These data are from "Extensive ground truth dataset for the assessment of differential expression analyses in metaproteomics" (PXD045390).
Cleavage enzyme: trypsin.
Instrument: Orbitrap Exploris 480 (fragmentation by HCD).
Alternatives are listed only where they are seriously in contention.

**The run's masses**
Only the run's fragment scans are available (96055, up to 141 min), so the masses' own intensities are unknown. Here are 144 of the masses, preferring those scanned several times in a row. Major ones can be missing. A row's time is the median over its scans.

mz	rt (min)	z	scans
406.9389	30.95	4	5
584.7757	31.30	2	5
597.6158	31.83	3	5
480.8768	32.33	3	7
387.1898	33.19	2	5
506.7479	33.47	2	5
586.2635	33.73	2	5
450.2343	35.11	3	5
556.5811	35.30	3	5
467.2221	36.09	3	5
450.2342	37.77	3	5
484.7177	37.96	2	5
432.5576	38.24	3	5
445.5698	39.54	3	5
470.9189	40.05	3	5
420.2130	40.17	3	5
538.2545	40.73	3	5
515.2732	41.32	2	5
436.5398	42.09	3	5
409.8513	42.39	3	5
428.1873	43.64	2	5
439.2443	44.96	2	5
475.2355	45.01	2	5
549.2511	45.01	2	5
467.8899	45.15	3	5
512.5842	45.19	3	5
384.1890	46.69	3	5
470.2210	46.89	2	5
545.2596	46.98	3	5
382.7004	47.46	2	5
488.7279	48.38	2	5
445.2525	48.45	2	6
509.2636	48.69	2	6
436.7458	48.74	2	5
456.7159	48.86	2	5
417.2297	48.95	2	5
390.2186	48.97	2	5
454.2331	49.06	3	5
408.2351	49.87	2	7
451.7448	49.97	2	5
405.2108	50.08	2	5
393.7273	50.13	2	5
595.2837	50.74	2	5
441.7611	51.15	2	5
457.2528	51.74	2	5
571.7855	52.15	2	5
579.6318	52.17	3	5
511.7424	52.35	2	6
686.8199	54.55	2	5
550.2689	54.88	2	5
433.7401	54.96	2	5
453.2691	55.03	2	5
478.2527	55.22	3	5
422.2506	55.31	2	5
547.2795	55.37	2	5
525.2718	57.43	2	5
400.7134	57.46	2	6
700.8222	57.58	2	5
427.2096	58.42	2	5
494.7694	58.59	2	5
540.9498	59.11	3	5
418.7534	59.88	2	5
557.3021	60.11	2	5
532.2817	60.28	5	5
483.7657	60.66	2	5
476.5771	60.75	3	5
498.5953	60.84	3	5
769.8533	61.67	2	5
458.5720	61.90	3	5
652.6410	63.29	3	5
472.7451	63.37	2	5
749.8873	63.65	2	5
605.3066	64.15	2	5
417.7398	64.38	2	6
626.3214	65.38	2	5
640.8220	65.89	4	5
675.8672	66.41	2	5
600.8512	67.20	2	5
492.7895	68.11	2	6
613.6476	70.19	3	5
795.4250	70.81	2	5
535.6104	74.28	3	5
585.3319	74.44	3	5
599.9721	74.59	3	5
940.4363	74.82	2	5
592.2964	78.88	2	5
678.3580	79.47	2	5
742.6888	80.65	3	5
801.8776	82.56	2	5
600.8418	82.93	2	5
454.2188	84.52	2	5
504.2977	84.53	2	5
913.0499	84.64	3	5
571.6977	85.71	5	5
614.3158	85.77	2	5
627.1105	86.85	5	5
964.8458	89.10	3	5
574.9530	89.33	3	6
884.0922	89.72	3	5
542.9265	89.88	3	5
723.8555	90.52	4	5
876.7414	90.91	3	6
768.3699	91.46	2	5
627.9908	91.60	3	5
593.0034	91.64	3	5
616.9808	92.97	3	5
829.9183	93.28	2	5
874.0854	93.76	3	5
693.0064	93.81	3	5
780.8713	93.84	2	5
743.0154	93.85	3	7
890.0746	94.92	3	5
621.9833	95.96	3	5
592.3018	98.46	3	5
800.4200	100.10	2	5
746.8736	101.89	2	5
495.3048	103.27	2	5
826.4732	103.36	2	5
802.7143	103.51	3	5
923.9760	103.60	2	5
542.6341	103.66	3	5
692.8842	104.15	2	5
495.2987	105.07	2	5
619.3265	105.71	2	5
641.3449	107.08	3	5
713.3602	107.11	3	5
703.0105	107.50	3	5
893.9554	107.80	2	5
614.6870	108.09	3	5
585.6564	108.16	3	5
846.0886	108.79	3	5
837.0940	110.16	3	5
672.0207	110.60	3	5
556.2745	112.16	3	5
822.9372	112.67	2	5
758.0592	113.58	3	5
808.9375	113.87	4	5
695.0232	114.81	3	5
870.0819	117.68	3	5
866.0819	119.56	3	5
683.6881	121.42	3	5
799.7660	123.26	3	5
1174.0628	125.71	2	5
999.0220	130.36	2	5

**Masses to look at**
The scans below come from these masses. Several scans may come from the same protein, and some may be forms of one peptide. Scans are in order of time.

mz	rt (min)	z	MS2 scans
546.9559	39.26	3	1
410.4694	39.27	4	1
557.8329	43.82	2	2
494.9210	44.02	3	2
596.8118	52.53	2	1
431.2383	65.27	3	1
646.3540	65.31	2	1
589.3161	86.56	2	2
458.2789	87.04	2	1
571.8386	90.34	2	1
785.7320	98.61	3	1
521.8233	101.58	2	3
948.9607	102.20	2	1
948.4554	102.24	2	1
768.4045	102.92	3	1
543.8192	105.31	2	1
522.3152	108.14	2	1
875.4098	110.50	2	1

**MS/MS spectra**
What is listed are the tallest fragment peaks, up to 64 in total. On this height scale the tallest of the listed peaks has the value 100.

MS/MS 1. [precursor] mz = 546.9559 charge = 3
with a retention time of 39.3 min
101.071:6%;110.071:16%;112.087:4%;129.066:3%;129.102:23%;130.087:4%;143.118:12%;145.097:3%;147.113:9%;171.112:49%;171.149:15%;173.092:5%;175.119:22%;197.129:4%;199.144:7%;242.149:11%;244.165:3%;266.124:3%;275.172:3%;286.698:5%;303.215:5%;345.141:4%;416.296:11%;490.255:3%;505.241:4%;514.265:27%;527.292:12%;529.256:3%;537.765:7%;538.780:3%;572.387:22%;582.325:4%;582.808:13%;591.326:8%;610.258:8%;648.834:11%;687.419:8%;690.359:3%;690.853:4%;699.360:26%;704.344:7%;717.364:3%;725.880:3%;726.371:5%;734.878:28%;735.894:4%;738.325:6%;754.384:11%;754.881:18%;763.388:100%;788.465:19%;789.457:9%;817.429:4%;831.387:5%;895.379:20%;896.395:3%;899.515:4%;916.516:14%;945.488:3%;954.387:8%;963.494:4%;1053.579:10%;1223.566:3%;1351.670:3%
Candidate sequences:
1. LGATDQHQTDGVIKR - 0.99
Protein: LacI family transcriptional regulator (pRL120732, Q1M385, Rhizobium johnstonii)
Peak annotations: 763.388: y14²⁺, 171.112: b2, 734.878: y13²⁺, 699.360: y12²⁺, 572.387: y5, 175.119: y1, 788.465: y7, 754.881: y14-NH3²⁺, 110.071: imm. H, 916.516: y8, 582.808: y10-NH3²⁺, 143.118: a2, 527.292: y9²⁺, 242.149: b3, 416.296: y3, 648.834: y11²⁺, 754.384: y14-H2O²⁺, 1053.579: y9, 591.326: y10²⁺, 687.419: y6, 101.071: imm. Q, 303.215: y2, 173.092: int AT, 286.698: y5²⁺, 726.371: y13-NH3²⁺, 690.853: y12-NH3²⁺, 112.087: imm. R-NH3, 345.141: int TDQ, 690.359: y12-H2O²⁺, 725.880: y13-H2O²⁺, 1223.566: b12, 490.255: y13³⁺, 145.097: int AT-CO, 129.066: int GA, 266.124: int QH

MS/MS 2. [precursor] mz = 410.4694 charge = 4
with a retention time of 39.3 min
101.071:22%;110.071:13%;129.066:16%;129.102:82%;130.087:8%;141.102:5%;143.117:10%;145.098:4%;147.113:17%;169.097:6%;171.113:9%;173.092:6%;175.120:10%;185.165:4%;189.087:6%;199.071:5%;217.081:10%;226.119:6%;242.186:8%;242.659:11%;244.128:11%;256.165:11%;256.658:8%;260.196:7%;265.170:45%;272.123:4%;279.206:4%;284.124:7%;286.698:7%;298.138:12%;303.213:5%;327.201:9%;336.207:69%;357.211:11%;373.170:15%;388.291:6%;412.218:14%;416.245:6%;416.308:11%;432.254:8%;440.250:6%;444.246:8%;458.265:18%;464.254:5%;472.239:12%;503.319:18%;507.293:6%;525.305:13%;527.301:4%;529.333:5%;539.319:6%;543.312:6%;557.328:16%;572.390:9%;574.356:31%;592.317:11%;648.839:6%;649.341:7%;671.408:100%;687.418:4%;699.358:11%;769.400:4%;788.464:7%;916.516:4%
Same neutral mass as scan 1, in a different charge state and at about the same time. Recurring here: that scan's y5, y5²⁺, y6, y7, y8, y9²⁺, y11²⁺ and y12²⁺.
Candidate sequences:
1. LGATDQHQTDGVIKR - 0.90
Protein: LacI family transcriptional regulator (pRL120732, Q1M385, Rhizobium johnstonii)
Peak annotations: 101.071: imm. Q, 110.071: imm. H, 699.358: y12²⁺, 143.117: a2, 175.120: y1, 572.390: y5, 171.113: b2, 286.698: y5²⁺, 649.341: y11²⁺ M+1, 788.464: y7, 648.839: y11²⁺, 303.213: y2, 687.418: y6, 527.301: y9²⁺, 916.516: y8
Likely also present: IKDTVPADKLK/3 at m/z 409.91, with 147.113: y1, 242.186: b2, 260.196: y2, 388.291: y3, 458.265: b4, 503.319: y4, 557.328: b5, 574.356: y5, 671.408: y6

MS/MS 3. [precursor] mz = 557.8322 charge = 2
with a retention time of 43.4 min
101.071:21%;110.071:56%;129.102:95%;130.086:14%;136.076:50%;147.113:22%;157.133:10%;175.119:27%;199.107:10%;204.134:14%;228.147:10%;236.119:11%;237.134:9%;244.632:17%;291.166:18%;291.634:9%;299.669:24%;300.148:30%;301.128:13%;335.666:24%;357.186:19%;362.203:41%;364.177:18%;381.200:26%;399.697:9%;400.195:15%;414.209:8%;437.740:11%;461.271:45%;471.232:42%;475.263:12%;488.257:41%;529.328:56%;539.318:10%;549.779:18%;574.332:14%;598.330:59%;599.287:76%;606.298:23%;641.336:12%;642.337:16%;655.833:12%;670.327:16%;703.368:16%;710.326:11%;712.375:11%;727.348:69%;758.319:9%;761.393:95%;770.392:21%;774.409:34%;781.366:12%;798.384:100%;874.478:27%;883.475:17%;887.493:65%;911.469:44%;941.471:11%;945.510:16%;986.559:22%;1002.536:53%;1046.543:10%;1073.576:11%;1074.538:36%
Candidate sequences:
1. KVLAEVAATGR - 0.90
Protein: Stringent starvation protein B (RL3257, Q1ME81, Rhizobium johnstonii)
Peak annotations: 887.493: y9, 774.409: y8, 175.119: y1, 986.559: y10, 703.368: y7, 574.332: y6, 475.263: y5
Likely also present: RAENQAGAIYHVASGK/3 at m/z 557.96, with 147.113: y1, 204.134: y2, 228.147: b2, 291.166: y3, 357.186: b3, 362.203: y4, 461.271: y5, 471.232: b4, 598.330: y6, 599.287: b5, 670.327: b6, 727.348: b7, 761.393: y7, 798.384: b8, 874.478: y8, 911.469: b9, 945.510: y9, 1002.536: y10, 1073.576: y11, 1074.538: b10

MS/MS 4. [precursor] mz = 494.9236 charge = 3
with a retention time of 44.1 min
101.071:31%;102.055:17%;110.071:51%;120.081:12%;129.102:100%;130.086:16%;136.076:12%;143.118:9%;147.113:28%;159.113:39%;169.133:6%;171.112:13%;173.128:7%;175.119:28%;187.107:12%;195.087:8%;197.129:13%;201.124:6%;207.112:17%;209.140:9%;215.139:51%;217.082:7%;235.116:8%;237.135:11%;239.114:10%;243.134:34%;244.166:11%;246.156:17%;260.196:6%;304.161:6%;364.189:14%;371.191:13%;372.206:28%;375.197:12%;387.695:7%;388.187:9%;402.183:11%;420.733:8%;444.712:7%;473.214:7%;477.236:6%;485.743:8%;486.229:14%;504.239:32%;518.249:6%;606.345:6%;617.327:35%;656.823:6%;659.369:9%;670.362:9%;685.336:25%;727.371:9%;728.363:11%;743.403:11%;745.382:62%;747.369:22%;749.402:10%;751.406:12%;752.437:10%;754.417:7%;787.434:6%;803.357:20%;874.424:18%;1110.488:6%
Against scan 1, this peptide measures about 156.10 Da lighter. Recurring here: scan 1's b2. Moved by the same mass, divided by the ion's charge: that scan's y2 to 147.113 (y1 here), y3 to 260.196 (y2 here), y13²⁺ to 656.823 (y12²⁺ here), y14²⁺ to 685.336 (y13²⁺ here).
Candidate sequences:
1. LGATDQHQTDGVIK - 0.90
Protein: LacI family transcriptional regulator (pRL120732, Q1M385, Rhizobium johnstonii)
Peak annotations: 129.102: y1-H2O, 110.071: imm. H, 101.071: imm. Q, 147.113: y1, 685.336: y13²⁺, 130.086: y1-NH3, 171.112: b2, 143.118: a2, 656.823: y12²⁺, 260.196: y2

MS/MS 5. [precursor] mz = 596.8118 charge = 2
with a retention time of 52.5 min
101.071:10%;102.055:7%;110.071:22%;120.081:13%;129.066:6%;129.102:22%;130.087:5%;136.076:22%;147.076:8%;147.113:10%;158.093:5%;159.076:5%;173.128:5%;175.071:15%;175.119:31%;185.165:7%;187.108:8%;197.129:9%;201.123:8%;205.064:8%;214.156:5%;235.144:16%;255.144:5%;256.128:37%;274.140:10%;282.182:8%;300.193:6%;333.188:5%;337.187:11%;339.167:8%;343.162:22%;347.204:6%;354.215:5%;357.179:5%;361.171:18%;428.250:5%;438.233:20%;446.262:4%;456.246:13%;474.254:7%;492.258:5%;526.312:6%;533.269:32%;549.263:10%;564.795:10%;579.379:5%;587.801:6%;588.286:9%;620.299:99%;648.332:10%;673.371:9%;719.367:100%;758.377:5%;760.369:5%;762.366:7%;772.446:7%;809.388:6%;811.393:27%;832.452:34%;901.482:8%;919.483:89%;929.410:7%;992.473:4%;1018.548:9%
Candidate sequences:
1. SSVSLVSGETAR - 0.99
Protein: UPF0235 protein RL4503 (RL4503, Q1MAP9, Rhizobium johnstonii)
Peak annotations: 719.367: y7, 620.299: y6, 919.483: y9, 256.128: b3-H2O, 832.452: y8, 533.269: y5, 175.119: y1, 343.162: b4-H2O, 361.171: b4, 175.071: b2, 456.246: b5-H2O, 274.140: b3, 1018.548: y10, 201.123: int SL, 147.076: a2, 901.482: y9-H2O, 187.108: int SV, 282.182: int VSL-H2O, 474.254: b5, 102.055: imm. E, 347.204: y3, 300.193: int VSL, 587.801: precursor-H2O²⁺, 158.093: y1-NH3, 173.128: int SL-CO, 446.262: a5

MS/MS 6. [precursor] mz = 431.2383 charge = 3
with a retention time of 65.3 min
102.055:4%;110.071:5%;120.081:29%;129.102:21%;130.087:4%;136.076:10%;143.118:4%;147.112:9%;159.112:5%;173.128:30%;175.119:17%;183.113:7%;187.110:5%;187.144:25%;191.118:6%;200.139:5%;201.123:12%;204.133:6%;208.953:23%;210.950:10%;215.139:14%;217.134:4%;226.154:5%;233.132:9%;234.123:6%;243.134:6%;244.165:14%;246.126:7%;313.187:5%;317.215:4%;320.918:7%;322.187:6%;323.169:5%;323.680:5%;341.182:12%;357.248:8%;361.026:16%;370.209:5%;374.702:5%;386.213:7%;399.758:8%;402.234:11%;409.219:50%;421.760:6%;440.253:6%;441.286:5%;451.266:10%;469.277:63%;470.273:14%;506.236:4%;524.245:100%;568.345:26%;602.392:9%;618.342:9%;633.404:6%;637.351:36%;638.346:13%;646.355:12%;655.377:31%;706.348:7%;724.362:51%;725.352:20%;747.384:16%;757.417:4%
Candidate sequences:
1. KPGSVVSLDSFR - 0.99
Protein: Stringent starvation protein B (RL3257, Q1ME81, Rhizobium johnstonii)
Peak annotations: 524.245: y4, 469.277: b5, 724.362: y6, 409.219: y3, 655.377: b7, 173.128: int SL-CO, 120.081: imm. F, 568.345: b6, 175.119: y1, 638.346: b7-NH3, 341.182: int PGSV, 201.123: int SL, 646.355: precursor²⁺, 451.266: b5-H2O, 183.113: int SL-H2O, 706.348: y6-H2O, 322.187: y2, 440.253: int PGSVV, 159.112: int SV-CO, 187.110: int SV, 370.209: b4, 226.154: b2, 506.236: y4-H2O

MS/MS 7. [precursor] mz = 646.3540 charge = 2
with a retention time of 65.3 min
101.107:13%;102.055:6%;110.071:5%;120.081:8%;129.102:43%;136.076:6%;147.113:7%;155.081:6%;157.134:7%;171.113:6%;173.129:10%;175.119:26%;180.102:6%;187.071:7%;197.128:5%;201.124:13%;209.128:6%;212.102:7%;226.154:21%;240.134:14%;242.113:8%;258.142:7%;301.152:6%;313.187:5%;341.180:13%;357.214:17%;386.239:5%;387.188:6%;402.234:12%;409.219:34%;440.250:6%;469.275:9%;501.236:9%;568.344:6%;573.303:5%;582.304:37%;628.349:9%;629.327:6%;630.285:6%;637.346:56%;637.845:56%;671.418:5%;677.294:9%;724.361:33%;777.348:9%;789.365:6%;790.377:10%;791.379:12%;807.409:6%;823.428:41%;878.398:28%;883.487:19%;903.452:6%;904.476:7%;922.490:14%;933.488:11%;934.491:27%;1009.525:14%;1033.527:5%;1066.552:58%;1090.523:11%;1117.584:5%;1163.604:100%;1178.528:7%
The same neutral mass as scan 6, at another charge and at about the same time. The peaks in common include that scan's b2, b5, b6, y1, y3 and y6.
Candidate sequences:
1. KPGSVVSLDSFR - 0.99
Protein: Stringent starvation protein B (RL3257, Q1ME81, Rhizobium johnstonii)
Peak annotations: 1163.604: y11, 1066.552: y10, 637.845: precursor-NH3²⁺, 637.346: precursor-H2O²⁺, 823.428: y7, 582.304: y11²⁺, 409.219: y3, 724.361: y6, 175.119: y1, 226.154: b2, 883.487: b9, 1009.525: y9, 922.490: y8, 201.124: int SL, 101.107: a1, 341.180: int PGSV, 173.129: int SL-CO, 469.275: b5, 120.081: imm. F, 242.113: int PGS, 904.476: y8-H2O, 440.250: int PGSVV, 568.344: b6, 209.128: b2-NH3, 155.081: int PG, 573.303: y11-H2O²⁺, 1117.584: b11

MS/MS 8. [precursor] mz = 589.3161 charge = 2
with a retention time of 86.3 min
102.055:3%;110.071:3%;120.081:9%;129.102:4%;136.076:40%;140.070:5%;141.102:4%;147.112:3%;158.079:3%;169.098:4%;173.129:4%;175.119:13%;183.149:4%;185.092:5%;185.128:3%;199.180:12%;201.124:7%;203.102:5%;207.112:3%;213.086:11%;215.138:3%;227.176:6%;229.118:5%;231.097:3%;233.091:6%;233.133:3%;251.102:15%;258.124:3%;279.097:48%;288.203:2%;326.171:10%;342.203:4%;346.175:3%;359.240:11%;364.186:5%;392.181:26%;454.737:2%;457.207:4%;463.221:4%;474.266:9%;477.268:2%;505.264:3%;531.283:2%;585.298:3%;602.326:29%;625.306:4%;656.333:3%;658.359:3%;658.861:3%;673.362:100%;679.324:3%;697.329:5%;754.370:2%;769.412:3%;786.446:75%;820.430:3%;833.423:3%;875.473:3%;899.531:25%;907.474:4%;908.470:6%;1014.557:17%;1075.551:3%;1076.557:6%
Candidate sequences:
1. YDILAQDALR - 0.99
Protein: Stringent starvation protein B (RL3257, Q1ME81, Rhizobium johnstonii)
Peak annotations: 673.362: y6, 786.446: y7, 279.097: b2, 136.076: imm. Y, 602.326: y5, 392.181: b3, 899.531: y8, 1014.557: y9, 251.102: a2, 175.119: y1, 199.180: int IL-CO, 359.240: y3, 474.266: y4, 201.124: int DI-CO, 227.176: int IL, 229.118: int DI, 364.186: a3, 342.203: int DIL, 185.128: int LA, 505.264: b4, 656.333: y6-NH3, 585.298: y5-NH3, 769.412: y7-NH3, 477.268: a4, 288.203: y2

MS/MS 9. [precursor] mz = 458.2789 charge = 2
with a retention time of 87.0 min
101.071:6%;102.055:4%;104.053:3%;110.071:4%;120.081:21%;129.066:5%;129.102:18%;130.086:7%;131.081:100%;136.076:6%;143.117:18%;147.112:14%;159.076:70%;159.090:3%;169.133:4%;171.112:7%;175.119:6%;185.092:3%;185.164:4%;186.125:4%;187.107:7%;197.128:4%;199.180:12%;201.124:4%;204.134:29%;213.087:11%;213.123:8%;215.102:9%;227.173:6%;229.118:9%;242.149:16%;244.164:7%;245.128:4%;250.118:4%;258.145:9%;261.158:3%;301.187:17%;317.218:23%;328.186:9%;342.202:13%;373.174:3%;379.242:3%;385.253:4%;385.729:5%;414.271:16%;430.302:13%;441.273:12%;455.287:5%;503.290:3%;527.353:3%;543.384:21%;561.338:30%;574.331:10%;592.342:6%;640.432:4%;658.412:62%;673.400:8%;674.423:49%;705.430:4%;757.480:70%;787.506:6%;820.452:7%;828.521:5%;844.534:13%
Candidate sequences:
1. SAVDLLIGK - 0.99
Protein: LacI family transcriptional regulator (pRL120732, Q1M385, Rhizobium johnstonii)
Peak annotations: 131.081: a2, 159.076: b2, 757.480: y7, 658.412: y6, 204.134: y2, 317.218: y3, 543.384: y5, 129.102: y1-H2O, 143.117: int AV-CO, 147.112: y1, 430.302: y4, 342.202: int DLL, 199.180: int LL-CO, 441.273: int VDLL, 328.186: int VDL, 215.102: int VD, 258.145: b3, 229.118: int DL, 130.086: y1-NH3, 171.112: int AV, 187.107: y2-NH3, 227.173: int LL, 828.521: y8, 455.287: int DLLI, 201.124: int DL-CO, 186.125: y2-H2O, 379.242: y7²⁺, 373.174: b4
Likely also present: AGIIFIGPK/2 at m/z 458.29, with 129.066: b2, 242.149: b3, 244.164: y2, 301.187: y3, 414.271: y4, 561.338: y5, 674.423: y6, 787.506: y7

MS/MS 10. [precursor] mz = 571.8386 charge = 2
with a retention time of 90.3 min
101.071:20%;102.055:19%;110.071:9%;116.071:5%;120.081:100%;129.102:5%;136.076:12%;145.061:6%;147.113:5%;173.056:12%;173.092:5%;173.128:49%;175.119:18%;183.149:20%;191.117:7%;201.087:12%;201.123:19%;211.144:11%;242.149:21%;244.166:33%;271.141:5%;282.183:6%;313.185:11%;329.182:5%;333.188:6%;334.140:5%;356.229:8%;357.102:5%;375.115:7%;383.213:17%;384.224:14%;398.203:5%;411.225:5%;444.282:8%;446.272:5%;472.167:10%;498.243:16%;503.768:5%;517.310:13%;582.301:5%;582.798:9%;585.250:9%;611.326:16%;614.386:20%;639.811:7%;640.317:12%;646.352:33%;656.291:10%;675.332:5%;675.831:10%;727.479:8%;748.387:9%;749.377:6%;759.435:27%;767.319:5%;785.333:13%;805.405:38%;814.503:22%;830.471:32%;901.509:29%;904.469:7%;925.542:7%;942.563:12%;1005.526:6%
Candidate sequences:
1. SLQSLGLSIPK - 0.90
Protein: LacI family transcriptional regulator (pRL120732, Q1M385, Rhizobium johnstonii)
Peak annotations: 173.128: a2, 244.166: y2, 814.503: y8, 101.071: imm. Q, 614.386: y6, 201.123: b2, 942.563: y9, 444.282: y4, 925.542: y9-NH3, 129.102: y1-H2O, 147.113: y1, 398.203: b4-H2O, 329.182: b3
Likely also present: DGSDPIAEFADGTTVGHIDAHR/4 at m/z 571.02, with 173.056: b2, 175.119: y1, 375.115: b4, 383.213: y3, 472.167: b5, 498.243: y4, 585.250: b6, 611.326: y5, 656.291: b7, 748.387: y6, 785.333: b8, 805.405: y7, 904.469: y8, 1005.526: y9

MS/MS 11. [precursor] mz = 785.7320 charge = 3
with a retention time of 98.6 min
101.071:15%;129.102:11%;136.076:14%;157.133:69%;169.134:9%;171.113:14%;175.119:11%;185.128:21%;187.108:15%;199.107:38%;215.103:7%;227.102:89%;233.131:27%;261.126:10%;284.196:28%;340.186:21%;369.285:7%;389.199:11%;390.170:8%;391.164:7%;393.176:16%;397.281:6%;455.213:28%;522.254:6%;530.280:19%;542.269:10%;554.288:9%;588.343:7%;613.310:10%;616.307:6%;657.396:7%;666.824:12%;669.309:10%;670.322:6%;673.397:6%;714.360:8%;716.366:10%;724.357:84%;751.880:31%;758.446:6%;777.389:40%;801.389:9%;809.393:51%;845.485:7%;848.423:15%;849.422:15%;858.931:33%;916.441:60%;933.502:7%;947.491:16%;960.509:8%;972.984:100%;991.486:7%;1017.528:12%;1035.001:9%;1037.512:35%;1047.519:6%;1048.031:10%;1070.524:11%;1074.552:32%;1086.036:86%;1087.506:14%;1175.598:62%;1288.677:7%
Candidate sequences:
1. AIPELDVDAVTGDDRDAAIAATR - 0.99
Protein: LacI family transcriptional regulator (pRL120732, Q1M385, Rhizobium johnstonii)
Peak annotations: 972.984: y19²⁺, 1086.036: y21²⁺, 724.357: y21³⁺, 157.133: a2, 916.441: y18²⁺, 809.393: y16²⁺, 1037.512: y20²⁺, 858.931: y17²⁺, 751.880: y15²⁺, 455.213: int PELD, 340.186: int IPE, 185.128: b2, 530.280: y10²⁺, 666.824: y13²⁺, 175.119: y1, 669.309: int PELDVD, 716.366: y14²⁺, 673.397: y7, 616.307: y12²⁺

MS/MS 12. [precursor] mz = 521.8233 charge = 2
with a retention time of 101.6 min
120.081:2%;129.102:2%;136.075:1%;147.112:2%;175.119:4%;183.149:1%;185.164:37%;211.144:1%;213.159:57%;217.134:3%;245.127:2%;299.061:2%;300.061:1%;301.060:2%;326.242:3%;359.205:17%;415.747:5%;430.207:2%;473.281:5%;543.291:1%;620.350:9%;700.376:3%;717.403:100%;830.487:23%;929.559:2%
Candidate sequences:
1. LVIPFNAIR - 0.95
Protein: Stringent starvation protein B (RL3257, Q1ME81, Rhizobium johnstonii)
Peak annotations: 717.403: y6, 213.159: b2, 185.164: a2, 830.487: y7, 359.205: y6²⁺, 620.350: y5, 473.281: y4, 415.747: y7²⁺, 175.119: y1, 217.134: int PF-CO, 700.376: y6-NH3, 326.242: b3, 120.081: imm. F, 929.559: y8, 430.207: int PFNA, 245.127: int PF, 211.144: int IP, 183.149: int IP-CO, 543.291: int PFNAI

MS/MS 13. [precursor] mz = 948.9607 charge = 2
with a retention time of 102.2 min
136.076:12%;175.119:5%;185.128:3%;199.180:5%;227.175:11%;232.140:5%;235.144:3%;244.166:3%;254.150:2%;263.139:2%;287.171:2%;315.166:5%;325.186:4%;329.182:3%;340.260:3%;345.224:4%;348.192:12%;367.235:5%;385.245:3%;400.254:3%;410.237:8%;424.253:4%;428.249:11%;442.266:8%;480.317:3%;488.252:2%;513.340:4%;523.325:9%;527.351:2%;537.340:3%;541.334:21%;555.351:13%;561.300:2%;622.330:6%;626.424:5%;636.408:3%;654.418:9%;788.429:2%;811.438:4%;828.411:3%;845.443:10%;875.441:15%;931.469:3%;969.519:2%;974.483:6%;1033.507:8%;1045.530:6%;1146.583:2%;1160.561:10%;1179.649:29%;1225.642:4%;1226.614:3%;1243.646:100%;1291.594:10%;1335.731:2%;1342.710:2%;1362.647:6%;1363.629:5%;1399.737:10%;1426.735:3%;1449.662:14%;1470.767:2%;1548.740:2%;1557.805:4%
Candidate sequences:
1. LAYVSAMDAEGGGLTDIGR isolated at M+1 - 0.99
Protein: LacI family transcriptional regulator (pRL120732, Q1M385, Rhizobium johnstonii)
Peak annotations: 1449.662: y15, 136.076: imm. Y, 348.192: b3, 1160.561: y12, 1291.594: y13, 845.443: y9, 1045.530: y11, 974.483: y10, 1362.647: y14, 232.140: y2, 175.119: y1, 345.224: y3, 185.128: b2, 828.411: y9-NH3, 329.182: int GGLT, 561.300: y5, 788.429: y8, 1548.740: y16

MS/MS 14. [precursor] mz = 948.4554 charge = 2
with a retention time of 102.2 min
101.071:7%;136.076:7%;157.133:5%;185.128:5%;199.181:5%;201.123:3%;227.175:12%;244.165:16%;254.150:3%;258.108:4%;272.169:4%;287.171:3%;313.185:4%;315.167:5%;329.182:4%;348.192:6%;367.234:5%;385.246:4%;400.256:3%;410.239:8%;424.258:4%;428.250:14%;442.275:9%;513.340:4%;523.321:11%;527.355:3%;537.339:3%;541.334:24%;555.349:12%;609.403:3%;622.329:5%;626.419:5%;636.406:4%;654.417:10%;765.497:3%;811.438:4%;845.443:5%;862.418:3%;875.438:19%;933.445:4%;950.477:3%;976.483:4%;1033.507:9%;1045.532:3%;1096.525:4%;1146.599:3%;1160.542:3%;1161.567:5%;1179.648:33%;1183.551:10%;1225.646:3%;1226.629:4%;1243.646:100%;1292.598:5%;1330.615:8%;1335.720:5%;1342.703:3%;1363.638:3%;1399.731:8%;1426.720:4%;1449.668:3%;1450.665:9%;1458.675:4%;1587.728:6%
Candidate sequences:
1. LAYVSAMDAEGGGLTDIGR - 0.90
Protein: LacI family transcriptional regulator (pRL120732, Q1M385, Rhizobium johnstonii)
Peak annotations: 136.076: imm. Y, 348.192: b3, 845.443: y9, 185.128: b2, 157.133: a2, 1449.668: y15, 1160.542: y12, 1045.532: y11
Likely also present: IIISAGVPLGTPGATNM[+15.9949]IR/2 at m/z 949.03, with 227.175: b2, 555.349: b6, 654.417: b7, 875.438: y8, 976.483: y9, 1033.507: y10, 1146.599: y11, 1243.646: y12, 1399.731: y14

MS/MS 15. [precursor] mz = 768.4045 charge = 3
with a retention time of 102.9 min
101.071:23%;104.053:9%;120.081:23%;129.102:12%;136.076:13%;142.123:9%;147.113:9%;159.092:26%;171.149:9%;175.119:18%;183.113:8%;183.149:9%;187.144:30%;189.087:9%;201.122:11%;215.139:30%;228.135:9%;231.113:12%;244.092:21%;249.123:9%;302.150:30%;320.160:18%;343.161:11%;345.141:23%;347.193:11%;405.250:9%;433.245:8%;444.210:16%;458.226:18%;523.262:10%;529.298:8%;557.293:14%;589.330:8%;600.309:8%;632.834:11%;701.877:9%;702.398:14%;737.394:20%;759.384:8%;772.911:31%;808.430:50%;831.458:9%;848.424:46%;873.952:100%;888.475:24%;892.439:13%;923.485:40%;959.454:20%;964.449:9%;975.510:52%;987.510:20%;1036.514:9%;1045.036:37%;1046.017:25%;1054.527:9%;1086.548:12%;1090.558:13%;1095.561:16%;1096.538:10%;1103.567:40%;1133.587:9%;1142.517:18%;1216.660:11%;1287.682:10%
Candidate sequences:
1. ITDQVMAAAAALEYRPNELAR - 0.90
Protein: LacI family transcriptional regulator (pRL120732, Q1M385, Rhizobium johnstonii)
Peak annotations: 873.952: y16²⁺, 808.430: y15²⁺, 923.485: y17²⁺, 1045.036: y19²⁺, 772.911: y14²⁺, 187.144: a2, 215.139: b2, 101.071: imm. Q, 345.141: int TDQ, 244.092: int DQ, 737.394: y13²⁺, 987.510: y18²⁺, 458.226: b4, 175.119: y1, 1095.561: y20²⁺, 444.210: int TDQV, 557.293: b5, 136.076: imm. Y, 1086.548: y20-H2O²⁺, 343.161: int DQV, 228.135: int QV, 104.053: imm. M, 701.877: y12²⁺, 1036.514: y19-NH3²⁺, 529.298: a5
Likely also present: FTALQSGEIDVLSR/2 at m/z 768.41, with 249.123: b2, 320.160: b3, 433.245: b4, 589.330: y5, 831.458: y7, 888.475: y8, 975.510: y9, 1103.567: y10, 1216.660: y11, 1287.682: y12

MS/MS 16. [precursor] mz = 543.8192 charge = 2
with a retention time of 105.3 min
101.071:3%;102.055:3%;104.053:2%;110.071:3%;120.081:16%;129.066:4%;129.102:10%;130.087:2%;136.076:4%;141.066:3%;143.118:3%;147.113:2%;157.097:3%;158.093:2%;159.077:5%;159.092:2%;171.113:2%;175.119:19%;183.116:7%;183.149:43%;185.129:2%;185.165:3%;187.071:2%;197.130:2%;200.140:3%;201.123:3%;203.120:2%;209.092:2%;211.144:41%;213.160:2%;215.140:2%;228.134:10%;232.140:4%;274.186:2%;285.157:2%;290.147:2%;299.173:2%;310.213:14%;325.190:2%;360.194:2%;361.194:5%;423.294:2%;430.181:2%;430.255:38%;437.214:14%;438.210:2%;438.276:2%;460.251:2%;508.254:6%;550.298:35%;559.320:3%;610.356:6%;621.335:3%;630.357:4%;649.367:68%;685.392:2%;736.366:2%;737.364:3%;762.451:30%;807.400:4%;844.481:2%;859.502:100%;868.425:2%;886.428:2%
Candidate sequences:
1. AGVPLVLFDR - 0.99
Protein: LacI family transcriptional regulator (pRL120732, Q1M385, Rhizobium johnstonii)
Peak annotations: 859.502: y7, 649.367: y5, 183.149: int PL-CO, 211.144: int PL, 430.255: y7²⁺, 550.298: y4, 762.451: y6, 175.119: y1, 120.081: imm. F, 310.213: int VPL, 437.214: y3, 228.134: b3, 129.066: b2, 101.071: a2, 185.165: int LV-CO, 200.140: a3, 685.392: int PLVLFD, 423.294: int PLVL, 213.160: int LV, 197.130: int VP, 290.147: y2, 325.190: b4, 158.093: y1-NH3
Likely also present: GVDKPLPIADLFEGR/3 at m/z 542.97, with 157.097: b2, 232.140: y2, 508.254: y4, 610.356: b6, 621.335: y5, 736.366: y6, 807.400: y7

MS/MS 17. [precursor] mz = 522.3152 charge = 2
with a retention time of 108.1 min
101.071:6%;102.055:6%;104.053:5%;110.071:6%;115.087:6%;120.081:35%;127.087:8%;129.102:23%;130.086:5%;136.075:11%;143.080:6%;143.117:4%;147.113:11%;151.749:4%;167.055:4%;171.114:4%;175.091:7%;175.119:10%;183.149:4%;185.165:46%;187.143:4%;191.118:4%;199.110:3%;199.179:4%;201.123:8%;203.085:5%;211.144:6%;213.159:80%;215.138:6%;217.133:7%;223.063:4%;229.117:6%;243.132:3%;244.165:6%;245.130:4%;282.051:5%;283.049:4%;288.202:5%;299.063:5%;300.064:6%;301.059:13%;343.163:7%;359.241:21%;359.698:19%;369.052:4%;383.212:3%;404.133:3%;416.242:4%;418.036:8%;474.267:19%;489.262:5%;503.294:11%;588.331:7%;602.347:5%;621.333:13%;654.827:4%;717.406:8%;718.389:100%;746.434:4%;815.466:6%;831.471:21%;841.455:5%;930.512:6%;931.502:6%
Against scan 12, the neutral mass is about 0.98 Da heavier. The peaks in common include that scan's b2 and y1. Shifted by that mass, divided by the ion's charge: scan 12's y4 to 474.267, y5 to 621.333, y6 to 718.389, y6²⁺ to 359.698, y7 to 831.471.
Candidate sequences:
1. LVIPFN[+0.9840]AIR - 0.99
Protein: Stringent starvation protein B (RL3257, Q1ME81, Rhizobium johnstonii)
Peak annotations: 718.389: y6, 213.159: b2, 185.165: a2, 120.081: imm. F, 359.241: y3, 831.471: y7, 359.698: y6²⁺, 474.267: y4, 621.333: y5, 175.119: y1, 217.133: int PF-CO, 211.144: int IP, 288.202: y2, 183.149: int IP-CO, 416.242: y7²⁺, 245.130: int PF

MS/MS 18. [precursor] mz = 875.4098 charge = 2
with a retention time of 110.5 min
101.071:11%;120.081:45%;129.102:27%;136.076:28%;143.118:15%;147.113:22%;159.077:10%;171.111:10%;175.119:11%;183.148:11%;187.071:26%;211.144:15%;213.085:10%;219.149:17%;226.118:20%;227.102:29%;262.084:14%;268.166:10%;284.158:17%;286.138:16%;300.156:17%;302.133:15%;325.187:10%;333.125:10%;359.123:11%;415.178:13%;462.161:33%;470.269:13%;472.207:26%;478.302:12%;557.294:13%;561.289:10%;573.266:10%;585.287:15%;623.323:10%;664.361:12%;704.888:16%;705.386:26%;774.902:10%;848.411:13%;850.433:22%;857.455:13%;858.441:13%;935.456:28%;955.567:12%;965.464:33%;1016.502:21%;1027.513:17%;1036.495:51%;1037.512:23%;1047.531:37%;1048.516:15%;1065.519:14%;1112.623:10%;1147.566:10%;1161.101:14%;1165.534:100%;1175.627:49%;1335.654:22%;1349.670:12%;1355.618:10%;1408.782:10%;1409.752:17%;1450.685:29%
Candidate sequences:
1. DALDGIEADGEGEAFLK - 0.50
2. DAIDGIEADGEGEAFLK - 0.50
Mass alone cannot separate the I and L versions.
Protein: UPF0235 protein RL4503 (RL4503, Q1MAP9, Rhizobium johnstonii)
Peak annotations (top candidate): 1165.534: y11, 1036.495: y10, 120.081: imm. F, 965.464: y9, 1450.685: y14, 129.102: y1-H2O, 187.071: b2, 472.207: b5, 1335.654: y13, 850.433: y8, 147.113: y1, 300.156: b3, 286.138: int LDG, 585.287: b6, 557.294: a6, 415.178: b4, 478.302: y4, 664.361: y6, 359.123: int DGEG, 159.077: a2

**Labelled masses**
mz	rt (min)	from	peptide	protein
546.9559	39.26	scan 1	LGATDQHQTDGVIKR	LacI family transcriptional regulator (Q1M385)
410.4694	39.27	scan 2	LGATDQHQTDGVIKR	LacI family transcriptional regulator (Q1M385)
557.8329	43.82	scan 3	KVLAEVAATGR	Stringent starvation protein B (Q1ME81)
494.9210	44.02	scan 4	LGATDQHQTDGVIK	LacI family transcriptional regulator (Q1M385)
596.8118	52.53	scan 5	SSVSLVSGETAR	RL4503
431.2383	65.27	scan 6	KPGSVVSLDSFR	Stringent starvation protein B (Q1ME81)
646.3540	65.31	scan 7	KPGSVVSLDSFR	Stringent starvation protein B (Q1ME81)
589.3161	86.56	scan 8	YDILAQDALR	Stringent starvation protein B (Q1ME81)
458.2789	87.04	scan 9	SAVDLLIGK	LacI family transcriptional regulator (Q1M385)
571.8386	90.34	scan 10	SLQSLGLSIPK	LacI family transcriptional regulator (Q1M385)
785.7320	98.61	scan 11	AIPELDVDAVTGDDRDAAIAATR	LacI family transcriptional regulator (Q1M385)
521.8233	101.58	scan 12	LVIPFNAIR	Stringent starvation protein B (Q1ME81)
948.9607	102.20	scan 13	LAYVSAMDAEGGGLTDIGR isolated at M+1	LacI family transcriptional regulator (Q1M385)
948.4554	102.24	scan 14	LAYVSAMDAEGGGLTDIGR	LacI family transcriptional regulator (Q1M385)
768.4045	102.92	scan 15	ITDQVMAAAAALEYRPNELAR	LacI family transcriptional regulator (Q1M385)
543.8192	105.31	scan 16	AGVPLVLFDR	LacI family transcriptional regulator (Q1M385)
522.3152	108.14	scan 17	LVIPFN[+0.9840]AIR	Stringent starvation protein B (Q1ME81)
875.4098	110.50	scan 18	DALDGIEADGEGEAFLK (I or L uncertain)	RL4503

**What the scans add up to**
- Scans 1, 2, 4, 9, 10, 11, 13, 14, 15 and 16: 8 peptides of LacI family transcriptional regulator (pRL120732, Q1M385, Rhizobium johnstonii). These scans cover residues 41-61, 115-123, 147-179, 189-207, 238-252 and 277-287 of its 356 residues.
- Scans 3, 6, 7, 8, 12 and 17: 4 peptides of Stringent starvation protein B (RL3257, Q1ME81, Rhizobium johnstonii). These scans cover residues 8-17, 22-32, 95-103 and 157-168 of its 171 residues.
- Scans 5 and 18: 2 peptides of UPF0235 protein RL4503 (RL4503, Q1MAP9, Rhizobium johnstonii). These scans cover residues 25-41 and 70-81 of its 103 residues.